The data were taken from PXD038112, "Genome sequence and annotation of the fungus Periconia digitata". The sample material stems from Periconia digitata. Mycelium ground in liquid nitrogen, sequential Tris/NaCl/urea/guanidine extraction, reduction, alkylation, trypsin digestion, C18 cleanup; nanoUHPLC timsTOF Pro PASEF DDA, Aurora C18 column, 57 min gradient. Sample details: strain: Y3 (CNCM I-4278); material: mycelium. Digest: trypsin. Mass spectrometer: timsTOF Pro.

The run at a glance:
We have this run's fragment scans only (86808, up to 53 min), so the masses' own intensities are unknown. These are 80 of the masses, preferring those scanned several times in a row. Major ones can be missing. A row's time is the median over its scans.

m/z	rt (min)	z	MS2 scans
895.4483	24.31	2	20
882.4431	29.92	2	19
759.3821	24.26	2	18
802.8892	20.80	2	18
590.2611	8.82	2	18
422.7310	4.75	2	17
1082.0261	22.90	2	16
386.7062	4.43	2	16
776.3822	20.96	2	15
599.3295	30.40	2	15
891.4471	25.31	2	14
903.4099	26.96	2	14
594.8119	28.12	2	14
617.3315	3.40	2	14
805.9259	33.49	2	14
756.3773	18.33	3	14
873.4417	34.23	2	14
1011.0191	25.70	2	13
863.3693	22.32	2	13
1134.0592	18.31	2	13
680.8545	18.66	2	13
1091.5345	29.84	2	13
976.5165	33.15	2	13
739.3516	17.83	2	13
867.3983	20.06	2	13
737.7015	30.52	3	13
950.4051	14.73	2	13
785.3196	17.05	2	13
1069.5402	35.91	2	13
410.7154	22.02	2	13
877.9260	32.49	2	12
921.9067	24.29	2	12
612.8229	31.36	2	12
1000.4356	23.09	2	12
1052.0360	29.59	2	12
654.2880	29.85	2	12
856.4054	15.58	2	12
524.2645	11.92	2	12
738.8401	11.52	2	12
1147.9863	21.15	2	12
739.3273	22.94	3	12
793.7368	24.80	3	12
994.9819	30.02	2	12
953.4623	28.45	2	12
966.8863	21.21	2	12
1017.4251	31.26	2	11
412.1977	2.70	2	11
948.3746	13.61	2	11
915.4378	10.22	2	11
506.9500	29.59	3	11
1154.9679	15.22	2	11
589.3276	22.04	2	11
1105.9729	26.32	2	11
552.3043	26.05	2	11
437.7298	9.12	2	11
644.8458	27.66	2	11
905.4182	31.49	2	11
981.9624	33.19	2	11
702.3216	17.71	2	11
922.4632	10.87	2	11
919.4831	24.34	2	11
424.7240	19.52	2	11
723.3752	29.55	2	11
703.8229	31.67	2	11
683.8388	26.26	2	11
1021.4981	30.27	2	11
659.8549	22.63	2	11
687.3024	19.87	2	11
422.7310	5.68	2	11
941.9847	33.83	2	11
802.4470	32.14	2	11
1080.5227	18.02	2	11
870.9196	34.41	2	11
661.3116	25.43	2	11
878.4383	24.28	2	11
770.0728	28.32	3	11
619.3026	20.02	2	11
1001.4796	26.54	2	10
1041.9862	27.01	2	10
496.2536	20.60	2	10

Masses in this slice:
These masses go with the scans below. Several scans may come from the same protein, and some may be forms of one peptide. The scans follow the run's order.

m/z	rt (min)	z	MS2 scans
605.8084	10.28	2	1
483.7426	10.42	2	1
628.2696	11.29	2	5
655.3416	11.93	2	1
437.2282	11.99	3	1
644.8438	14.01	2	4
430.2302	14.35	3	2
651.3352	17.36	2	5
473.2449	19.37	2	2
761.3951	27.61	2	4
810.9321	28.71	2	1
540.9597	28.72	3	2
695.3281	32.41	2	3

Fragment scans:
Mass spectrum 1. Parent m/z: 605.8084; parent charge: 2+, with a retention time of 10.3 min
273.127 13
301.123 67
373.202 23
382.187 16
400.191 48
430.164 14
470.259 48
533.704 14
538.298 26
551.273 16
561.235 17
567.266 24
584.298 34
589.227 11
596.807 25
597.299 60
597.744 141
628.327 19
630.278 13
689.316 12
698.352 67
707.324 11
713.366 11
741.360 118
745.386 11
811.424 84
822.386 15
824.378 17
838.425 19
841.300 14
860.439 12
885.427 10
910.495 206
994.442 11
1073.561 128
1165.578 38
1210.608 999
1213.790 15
Peak labels: parent = 1210.608, y8 = 910.495, y9 = 1073.561, b6 = 741.360, y7 = 811.424, b2 = 301.123, y6 = 698.352, parent-NH3(2+) = 597.299, y4 = 470.259, b3 = 400.191, y5 = 584.298, parent-H2O(2+) = 596.807, y5-NH3 = 567.266, y3 = 373.202, b7 = 838.425, b3-H2O = 382.187, a6 = 713.366
Candidate peptides:
  HYVLNNPPEK	99%
Protein: NADH-cytochrome b5 reductase (PDIGIT_LOCUS14039, A0A9W4US58)

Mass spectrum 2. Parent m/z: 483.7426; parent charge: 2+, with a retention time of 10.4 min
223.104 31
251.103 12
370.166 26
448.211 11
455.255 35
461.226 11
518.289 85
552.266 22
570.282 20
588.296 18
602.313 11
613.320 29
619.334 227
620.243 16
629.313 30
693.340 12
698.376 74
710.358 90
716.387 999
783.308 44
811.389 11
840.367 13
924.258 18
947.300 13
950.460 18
Peak labels: y7 = 716.387, y6 = 619.334, y5 = 518.289, y7-H2O = 698.376, a2 = 223.104, b2 = 251.103, y6-NH3 = 602.313
Candidate peptides:
  SYPTGNISK	90%
Protein: NADH-cytochrome b5 reductase (PDIGIT_LOCUS14039, A0A9W4US58)

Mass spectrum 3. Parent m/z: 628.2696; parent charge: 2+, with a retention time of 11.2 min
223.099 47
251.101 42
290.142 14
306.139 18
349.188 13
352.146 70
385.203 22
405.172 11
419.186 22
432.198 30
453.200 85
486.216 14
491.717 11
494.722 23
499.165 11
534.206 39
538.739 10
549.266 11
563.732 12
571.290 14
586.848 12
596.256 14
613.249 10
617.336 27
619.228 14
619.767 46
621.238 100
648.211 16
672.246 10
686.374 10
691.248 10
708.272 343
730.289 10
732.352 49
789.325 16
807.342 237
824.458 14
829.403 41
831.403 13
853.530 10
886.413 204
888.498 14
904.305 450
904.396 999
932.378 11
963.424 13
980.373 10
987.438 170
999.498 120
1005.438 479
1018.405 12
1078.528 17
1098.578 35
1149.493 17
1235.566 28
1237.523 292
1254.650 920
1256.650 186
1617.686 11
Peak labels: y8 = 904.396, y9 = 1005.438, y6 = 708.272, y7 = 807.342, y9-H2O = 987.438, y5 = 621.238, b3 = 352.146, parent-NH3(2+) = 619.767, b2 = 251.101, y4 = 534.206, internal-TPVS = 385.203, y3 = 419.186, y7-H2O = 789.325, y2 = 290.142, internal-PVSSD = 486.216, y6-NH3 = 691.248
Candidate peptides:
  SYTPVSSDEDR	99%
Protein: NADH-cytochrome b5 reductase (PDIGIT_LOCUS14039, A0A9W4US58)

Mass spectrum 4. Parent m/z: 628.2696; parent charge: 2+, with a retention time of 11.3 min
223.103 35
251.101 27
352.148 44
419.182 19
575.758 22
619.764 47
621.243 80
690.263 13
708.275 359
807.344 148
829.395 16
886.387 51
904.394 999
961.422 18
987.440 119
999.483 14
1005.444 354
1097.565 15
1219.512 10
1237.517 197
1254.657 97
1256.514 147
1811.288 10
The same precursor as scan 3 and at about the same time. The peaks in common include that scan's b2, b3, y3, y5, y6, y7, y8 and y9.
Peak labels: y8 = 904.394, y6 = 708.275, y9 = 1005.444, y7 = 807.344, y9-H2O = 987.440, y5 = 621.243, y8-H2O = 886.387, parent-NH3(2+) = 619.764, b3 = 352.148, a2 = 223.103, b2 = 251.101, y3 = 419.182, y6-H2O = 690.263
Candidate peptides:
  SYTPVSSDEDR	99%
Protein: NADH-cytochrome b5 reductase (PDIGIT_LOCUS14039, A0A9W4US58)

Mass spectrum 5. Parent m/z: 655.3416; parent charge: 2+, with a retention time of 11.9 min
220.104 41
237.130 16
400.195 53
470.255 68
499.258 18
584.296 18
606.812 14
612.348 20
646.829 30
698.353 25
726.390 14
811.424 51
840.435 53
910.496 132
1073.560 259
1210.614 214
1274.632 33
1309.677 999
Compared with scan 1, the neutral mass is about 99.07 Da heavier. Shared peaks include scan 1's y4, y5, y6, y7, y8 and y9. Shifted by that mass: scan 1's b2 to 400.195 (b3 here), b3 to 499.258 (b4 here), b6 to 840.435 (b7 here).
Peak labels: parent = 1309.677, y9 = 1073.560, y10 = 1210.614, y8 = 910.496, y4 = 470.255, b3 = 400.195, b7 = 840.435, y7 = 811.424, parent-NH3(2+) = 646.829, y6 = 698.353, b5 = 612.348, y5 = 584.296, b4 = 499.258, b2 = 237.130, b6 = 726.390
Candidate peptides:
  VHYVLNNPPEK	99%
Protein: NADH-cytochrome b5 reductase (PDIGIT_LOCUS14039, A0A9W4US58)

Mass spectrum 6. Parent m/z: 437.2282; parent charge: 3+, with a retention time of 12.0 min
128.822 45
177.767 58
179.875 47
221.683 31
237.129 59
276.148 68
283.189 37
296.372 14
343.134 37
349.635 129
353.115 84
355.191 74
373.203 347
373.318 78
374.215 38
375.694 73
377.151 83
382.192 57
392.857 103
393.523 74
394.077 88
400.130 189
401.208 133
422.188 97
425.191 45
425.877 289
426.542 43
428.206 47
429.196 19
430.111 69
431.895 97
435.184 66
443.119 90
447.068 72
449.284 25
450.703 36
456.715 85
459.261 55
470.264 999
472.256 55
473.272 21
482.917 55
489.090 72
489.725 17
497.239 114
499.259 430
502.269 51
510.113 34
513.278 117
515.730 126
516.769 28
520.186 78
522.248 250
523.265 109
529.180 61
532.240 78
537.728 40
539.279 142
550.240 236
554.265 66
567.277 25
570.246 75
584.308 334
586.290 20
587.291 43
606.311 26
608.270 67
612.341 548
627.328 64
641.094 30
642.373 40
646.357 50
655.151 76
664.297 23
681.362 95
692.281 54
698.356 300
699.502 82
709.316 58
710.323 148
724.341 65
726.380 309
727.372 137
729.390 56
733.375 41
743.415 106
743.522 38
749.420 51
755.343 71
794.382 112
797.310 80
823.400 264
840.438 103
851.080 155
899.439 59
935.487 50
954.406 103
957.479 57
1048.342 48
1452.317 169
Same neutral mass as scan 5, at another charge and at about the same time. The peaks in common include scan 5's b2, b4, b5, b6, b7, y4, y5 and y6.
Peak labels: y4 = 470.264, b5 = 612.341, b4 = 499.259, y3 = 373.203, y5 = 584.308, b6 = 726.380, y6 = 698.356, b7-NH3 = 823.400, internal-HYVL = 513.278, b7 = 840.438, y3-H2O = 355.191, b2 = 237.129, b3-H2O = 382.192, y5-NH3 = 567.277
Candidate peptides:
  VHYVLNNPPEK	95%
Protein: NADH-cytochrome b5 reductase (PDIGIT_LOCUS14039, A0A9W4US58)

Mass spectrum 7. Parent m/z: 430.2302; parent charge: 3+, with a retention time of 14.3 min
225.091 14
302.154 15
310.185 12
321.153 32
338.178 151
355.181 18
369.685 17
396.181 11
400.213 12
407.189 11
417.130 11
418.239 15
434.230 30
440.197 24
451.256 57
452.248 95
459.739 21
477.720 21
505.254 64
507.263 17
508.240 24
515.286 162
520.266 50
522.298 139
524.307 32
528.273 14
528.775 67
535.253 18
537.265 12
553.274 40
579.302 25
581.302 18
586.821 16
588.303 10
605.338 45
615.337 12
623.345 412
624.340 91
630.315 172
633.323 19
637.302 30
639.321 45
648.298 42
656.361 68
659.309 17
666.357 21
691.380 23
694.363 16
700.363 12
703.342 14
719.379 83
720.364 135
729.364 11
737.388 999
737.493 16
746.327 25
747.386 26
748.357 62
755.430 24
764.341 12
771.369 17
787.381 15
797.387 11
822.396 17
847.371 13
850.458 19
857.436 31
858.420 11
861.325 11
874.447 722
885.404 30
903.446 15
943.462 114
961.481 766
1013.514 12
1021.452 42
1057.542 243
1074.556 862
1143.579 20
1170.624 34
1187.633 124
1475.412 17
Peak labels: y6 = 737.388, y9 = 1074.556, y8 = 961.481, y7 = 874.447, y5 = 623.345, y9-NH3 = 1057.542, y2 = 338.178, y4 = 522.298, y6-NH3 = 720.364, y10 = 1187.633, y8-H2O = 943.462, y6-H2O = 719.379, y9-H2O(2+) = 528.775, y3 = 451.256, y5-H2O = 605.338, y10-NH3 = 1170.624, y2-NH3 = 321.153, y3-NH3 = 434.230, b6 = 666.357, internal-NTAI = 400.213
Candidate peptides:
  TILSHNTAIYR	99%
Protein: NADH-cytochrome b5 reductase (PDIGIT_LOCUS14039, A0A9W4US58)

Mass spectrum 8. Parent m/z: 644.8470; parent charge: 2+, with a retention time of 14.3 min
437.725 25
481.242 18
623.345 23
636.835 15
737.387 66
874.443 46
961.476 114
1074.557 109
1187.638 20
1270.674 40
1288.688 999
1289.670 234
Same neutral mass as scan 7, at another charge and at about the same time. Recurring here: that scan's y5, y6, y7, y8, y9 and y10.
Peak labels: parent = 1288.688, y8 = 961.476, y9 = 1074.557, y6 = 737.387, y7 = 874.443, y7(2+) = 437.725, y5 = 623.345, y10 = 1187.638, y8(2+) = 481.242
Candidate peptides:
  TILSHNTAIYR	99%
Protein: NADH-cytochrome b5 reductase (PDIGIT_LOCUS14039, A0A9W4US58)

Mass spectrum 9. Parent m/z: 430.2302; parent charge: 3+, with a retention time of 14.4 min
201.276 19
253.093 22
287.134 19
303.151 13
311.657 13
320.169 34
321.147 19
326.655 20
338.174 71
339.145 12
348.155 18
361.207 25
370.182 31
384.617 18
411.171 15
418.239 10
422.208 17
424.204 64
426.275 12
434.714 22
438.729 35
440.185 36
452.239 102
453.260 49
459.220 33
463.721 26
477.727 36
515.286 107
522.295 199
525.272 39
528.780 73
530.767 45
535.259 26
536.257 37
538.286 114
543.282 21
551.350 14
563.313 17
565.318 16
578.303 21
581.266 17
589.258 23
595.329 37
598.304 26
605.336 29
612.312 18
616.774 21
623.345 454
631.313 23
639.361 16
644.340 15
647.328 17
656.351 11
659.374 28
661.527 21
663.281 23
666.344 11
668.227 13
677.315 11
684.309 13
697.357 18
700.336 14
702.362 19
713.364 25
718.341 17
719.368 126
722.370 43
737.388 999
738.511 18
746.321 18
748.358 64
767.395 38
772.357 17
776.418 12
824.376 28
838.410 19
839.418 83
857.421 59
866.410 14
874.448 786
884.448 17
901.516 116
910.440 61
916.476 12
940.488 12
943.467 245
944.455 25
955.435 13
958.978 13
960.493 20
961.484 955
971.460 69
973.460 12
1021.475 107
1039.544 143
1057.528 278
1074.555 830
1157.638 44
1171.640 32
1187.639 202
Same precursor as scan 7 and at about the same time. Recurring here: that scan's y2, y4, y5, y6, y7, y8, y9 and y10.
Peak labels: y6 = 737.388, y8 = 961.484, y9 = 1074.555, y7 = 874.448, y5 = 623.345, y9-NH3 = 1057.528, y8-H2O = 943.467, y10 = 1187.639, y4 = 522.295, y6-H2O = 719.368, y9-H2O(2+) = 528.780, y2 = 338.174, y7-NH3 = 857.421, b7 = 767.395, internal-SHNT = 440.185, y2-H2O = 320.169, y5-H2O = 605.336, y8-NH3 = 944.455, y2-NH3 = 321.147, internal-NTA = 287.134, b6 = 666.344
Candidate peptides:
  TILSHNTAIYR	99%
Protein: NADH-cytochrome b5 reductase (PDIGIT_LOCUS14039, A0A9W4US58)

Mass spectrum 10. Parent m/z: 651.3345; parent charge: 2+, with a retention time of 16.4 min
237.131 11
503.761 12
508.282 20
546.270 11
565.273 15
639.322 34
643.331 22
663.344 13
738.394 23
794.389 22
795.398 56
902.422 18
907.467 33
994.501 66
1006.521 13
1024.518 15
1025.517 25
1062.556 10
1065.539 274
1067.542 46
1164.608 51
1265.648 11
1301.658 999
Peak labels: parent = 1301.658, y10 = 1065.539, y9 = 994.501, y11 = 1164.608, b6 = 639.322, y8 = 907.467, b7 = 738.394, y7 = 794.389, b5 = 508.282, b10 = 1024.518, b10-H2O = 1006.521, y6 = 663.344, b10-H2O(2+) = 503.761, y5-H2O = 546.270, b2 = 237.131
Candidate peptides:
  HVASLMVGQTMK	99%
Protein: NADH-cytochrome b5 reductase (PDIGIT_LOCUS14039, A0A9W4US58)

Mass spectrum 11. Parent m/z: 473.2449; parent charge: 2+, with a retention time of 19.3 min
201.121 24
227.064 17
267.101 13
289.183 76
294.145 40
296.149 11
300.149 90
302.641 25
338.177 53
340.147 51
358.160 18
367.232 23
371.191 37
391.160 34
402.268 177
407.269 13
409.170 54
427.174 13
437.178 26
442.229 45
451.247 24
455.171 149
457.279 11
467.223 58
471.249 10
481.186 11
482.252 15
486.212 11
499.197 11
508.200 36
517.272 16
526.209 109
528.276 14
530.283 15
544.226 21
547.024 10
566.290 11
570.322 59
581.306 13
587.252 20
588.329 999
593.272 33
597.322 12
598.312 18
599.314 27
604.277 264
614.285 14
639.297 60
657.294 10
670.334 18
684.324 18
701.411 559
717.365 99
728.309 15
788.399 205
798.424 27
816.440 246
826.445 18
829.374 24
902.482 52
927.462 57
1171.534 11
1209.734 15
Peak labels: y6 = 588.329, y7 = 701.411, y8 = 816.440, y4 = 402.268, b4-H2O = 455.171, b5-H2O = 526.209, y3 = 289.183, b6-H2O = 639.297, y6-H2O = 570.322, b3-H2O = 340.147, internal-DALA = 371.191, y8-H2O = 798.424, y2-NH3 = 201.121, b5 = 544.226, b3 = 358.160, b2-H2O = 227.064, b6 = 657.294
Candidate peptides:
  EDLDALAAK	99%
Protein: NADH-cytochrome b5 reductase (PDIGIT_LOCUS14039, A0A9W4US58)

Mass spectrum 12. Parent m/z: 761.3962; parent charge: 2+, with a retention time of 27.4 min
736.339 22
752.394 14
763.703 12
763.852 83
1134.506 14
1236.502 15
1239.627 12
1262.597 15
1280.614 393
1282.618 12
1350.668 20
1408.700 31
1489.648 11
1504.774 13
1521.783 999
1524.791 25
Peak labels: y10 = 1280.614, y11 = 1408.700, b10 = 1262.597, parent-H2O(2+) = 752.394
Candidate peptides:
  LKPNEFQEFELK	75%
  something else	25%
Protein: NADH-cytochrome b5 reductase (PDIGIT_LOCUS14039, A0A9W4US58), if the peptide is right

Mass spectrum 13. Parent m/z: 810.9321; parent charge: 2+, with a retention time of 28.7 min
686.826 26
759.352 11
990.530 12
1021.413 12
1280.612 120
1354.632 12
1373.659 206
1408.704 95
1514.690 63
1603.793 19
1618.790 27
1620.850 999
Peak labels: y10 = 1280.612, y11 = 1408.704
Candidate peptides:
  VLKPNEFQEFELK	60%
  something else	40%
Protein: NADH-cytochrome b5 reductase (PDIGIT_LOCUS14039, A0A9W4US58), if the peptide is right

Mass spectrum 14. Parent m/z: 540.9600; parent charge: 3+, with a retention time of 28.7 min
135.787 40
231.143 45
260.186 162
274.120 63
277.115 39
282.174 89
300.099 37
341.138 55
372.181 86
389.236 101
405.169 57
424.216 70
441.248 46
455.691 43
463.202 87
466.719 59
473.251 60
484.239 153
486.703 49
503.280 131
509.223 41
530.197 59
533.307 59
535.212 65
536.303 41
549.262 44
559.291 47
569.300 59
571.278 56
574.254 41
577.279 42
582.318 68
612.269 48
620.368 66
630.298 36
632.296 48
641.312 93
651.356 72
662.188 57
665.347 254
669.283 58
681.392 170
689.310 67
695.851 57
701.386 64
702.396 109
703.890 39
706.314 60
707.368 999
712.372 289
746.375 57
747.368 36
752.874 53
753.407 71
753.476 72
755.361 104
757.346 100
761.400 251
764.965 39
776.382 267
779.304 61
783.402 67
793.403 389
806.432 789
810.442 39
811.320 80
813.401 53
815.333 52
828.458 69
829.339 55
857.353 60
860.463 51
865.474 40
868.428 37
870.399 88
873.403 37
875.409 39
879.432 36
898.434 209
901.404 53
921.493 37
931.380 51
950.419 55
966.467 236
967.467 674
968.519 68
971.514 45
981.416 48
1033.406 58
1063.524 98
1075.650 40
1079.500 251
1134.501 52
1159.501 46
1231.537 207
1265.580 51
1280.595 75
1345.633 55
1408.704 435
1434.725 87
Peak labels: y11 = 1408.704, y6 = 793.403, y6-NH3 = 776.382, y5 = 665.347, y12(2+) = 761.400, b6 = 681.392, y3 = 389.236, y10 = 1280.595, b7 = 828.458, y11-H2O(2+) = 695.851, y12-NH3(2+) = 752.874, y10-NH3(2+) = 632.296, y4 = 536.303, b7-H2O = 810.442
Candidate peptides:
  VLKPNEFQEFELK	99%
Protein: NADH-cytochrome b5 reductase (PDIGIT_LOCUS14039, A0A9W4US58)

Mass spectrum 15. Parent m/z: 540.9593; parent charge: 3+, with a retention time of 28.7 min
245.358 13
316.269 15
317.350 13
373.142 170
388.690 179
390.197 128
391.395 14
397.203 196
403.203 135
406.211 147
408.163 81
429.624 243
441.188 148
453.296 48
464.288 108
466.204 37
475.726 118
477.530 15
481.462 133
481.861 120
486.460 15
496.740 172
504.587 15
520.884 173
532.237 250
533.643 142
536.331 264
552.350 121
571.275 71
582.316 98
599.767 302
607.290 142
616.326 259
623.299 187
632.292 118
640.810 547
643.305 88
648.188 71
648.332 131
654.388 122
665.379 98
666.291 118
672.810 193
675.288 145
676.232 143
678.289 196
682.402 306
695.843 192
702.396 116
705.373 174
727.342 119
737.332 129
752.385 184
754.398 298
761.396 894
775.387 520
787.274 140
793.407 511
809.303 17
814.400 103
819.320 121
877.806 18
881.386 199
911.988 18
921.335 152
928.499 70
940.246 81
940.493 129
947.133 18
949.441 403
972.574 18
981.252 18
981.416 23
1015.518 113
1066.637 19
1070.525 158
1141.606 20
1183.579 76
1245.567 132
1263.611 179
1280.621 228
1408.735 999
Same precursor as scan 14 and at about the same time. Shared peaks include that scan's y6, y10, y11 and y12(2+).
Peak labels: y11 = 1408.735, y12(2+) = 761.396, y10(2+) = 640.810, y6-H2O = 775.387, y6 = 793.407, y10 = 1280.621, y6(2+) = 397.203, y11-H2O(2+) = 695.843, y12-H2O(2+) = 752.385, y6-NH3(2+) = 388.690, y10-NH3 = 1263.611, y5-NH3 = 648.332, y7 = 940.493, b5 = 552.350, y10-NH3(2+) = 632.292, y9 = 1183.579
Candidate peptides:
  VLKPNEFQEFELK	98%
Protein: NADH-cytochrome b5 reductase (PDIGIT_LOCUS14039, A0A9W4US58)

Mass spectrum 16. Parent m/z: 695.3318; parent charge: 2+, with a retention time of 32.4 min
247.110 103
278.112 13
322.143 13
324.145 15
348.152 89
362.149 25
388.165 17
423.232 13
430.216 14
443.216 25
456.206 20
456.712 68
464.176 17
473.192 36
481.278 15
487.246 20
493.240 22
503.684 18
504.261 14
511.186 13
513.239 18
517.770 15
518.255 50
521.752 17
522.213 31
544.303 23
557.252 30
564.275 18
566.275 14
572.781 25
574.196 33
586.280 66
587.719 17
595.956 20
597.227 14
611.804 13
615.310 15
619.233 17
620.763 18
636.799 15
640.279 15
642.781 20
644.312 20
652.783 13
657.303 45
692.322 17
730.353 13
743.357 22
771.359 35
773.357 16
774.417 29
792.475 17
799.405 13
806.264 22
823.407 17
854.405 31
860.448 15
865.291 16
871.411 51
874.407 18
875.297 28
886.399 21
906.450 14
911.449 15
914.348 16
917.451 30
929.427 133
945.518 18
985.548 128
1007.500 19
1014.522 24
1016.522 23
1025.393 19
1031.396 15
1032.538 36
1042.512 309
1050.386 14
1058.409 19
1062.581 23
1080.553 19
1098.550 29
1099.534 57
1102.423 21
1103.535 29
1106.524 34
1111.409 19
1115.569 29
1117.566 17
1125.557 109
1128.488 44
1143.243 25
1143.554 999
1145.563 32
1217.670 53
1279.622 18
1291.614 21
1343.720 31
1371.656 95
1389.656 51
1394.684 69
Peak labels: b12 = 1143.554, b11 = 1042.512, b10 = 929.427, b12-H2O = 1125.557, y2 = 247.110, y3 = 348.152, b5 = 586.280, parent = 1389.656, y5 = 518.255, b6 = 657.303, b4 = 473.192, b8 = 771.359, b9-H2O = 854.405, a8 = 743.357, b10-H2O(2+) = 456.206, b11(2+) = 521.752, b3-H2O = 324.145, b13-H2O(2+) = 611.804
Candidate peptides:
  HFGMIAGGTGITPM	99%
Protein: NADH-cytochrome b5 reductase (PDIGIT_LOCUS14039, A0A9W4US58)

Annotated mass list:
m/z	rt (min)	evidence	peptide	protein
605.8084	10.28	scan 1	HYVLNNPPEK	NADH-cytochrome b5 reductase (A0A9W4US58)
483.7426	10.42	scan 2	SYPTGNISK	NADH-cytochrome b5 reductase (A0A9W4US58)
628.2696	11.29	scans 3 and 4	SYTPVSSDEDR	NADH-cytochrome b5 reductase (A0A9W4US58)
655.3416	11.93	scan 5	VHYVLNNPPEK	NADH-cytochrome b5 reductase (A0A9W4US58)
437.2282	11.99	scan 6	VHYVLNNPPEK	NADH-cytochrome b5 reductase (A0A9W4US58)
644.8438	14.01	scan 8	TILSHNTAIYR	NADH-cytochrome b5 reductase (A0A9W4US58)
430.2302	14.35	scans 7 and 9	TILSHNTAIYR	NADH-cytochrome b5 reductase (A0A9W4US58)
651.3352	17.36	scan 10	HVASLMVGQTMK	NADH-cytochrome b5 reductase (A0A9W4US58)
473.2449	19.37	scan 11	EDLDALAAK	NADH-cytochrome b5 reductase (A0A9W4US58)
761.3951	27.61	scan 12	LKPNEFQEFELK (uncertain)	NADH-cytochrome b5 reductase (A0A9W4US58), if the peptide is right
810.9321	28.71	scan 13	VLKPNEFQEFELK (uncertain)	NADH-cytochrome b5 reductase (A0A9W4US58), if the peptide is right
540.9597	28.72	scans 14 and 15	VLKPNEFQEFELK	NADH-cytochrome b5 reductase (A0A9W4US58)
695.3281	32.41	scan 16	HFGMIAGGTGITPM	NADH-cytochrome b5 reductase (A0A9W4US58)

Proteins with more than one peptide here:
- Scans 1, 2, 3, 4, 5, 6, 7, 8, 9, 10, 11, 14, 15 and 16: 9 peptides of NADH-cytochrome b5 reductase (PDIGIT_LOCUS14039, A0A9W4US58). These scans cover residues 55-67, 70-80, 114-124, 133-153, 170-183, 218-226 and 232-242 of its 305 residues. Scans 12 and 13 may belong here too.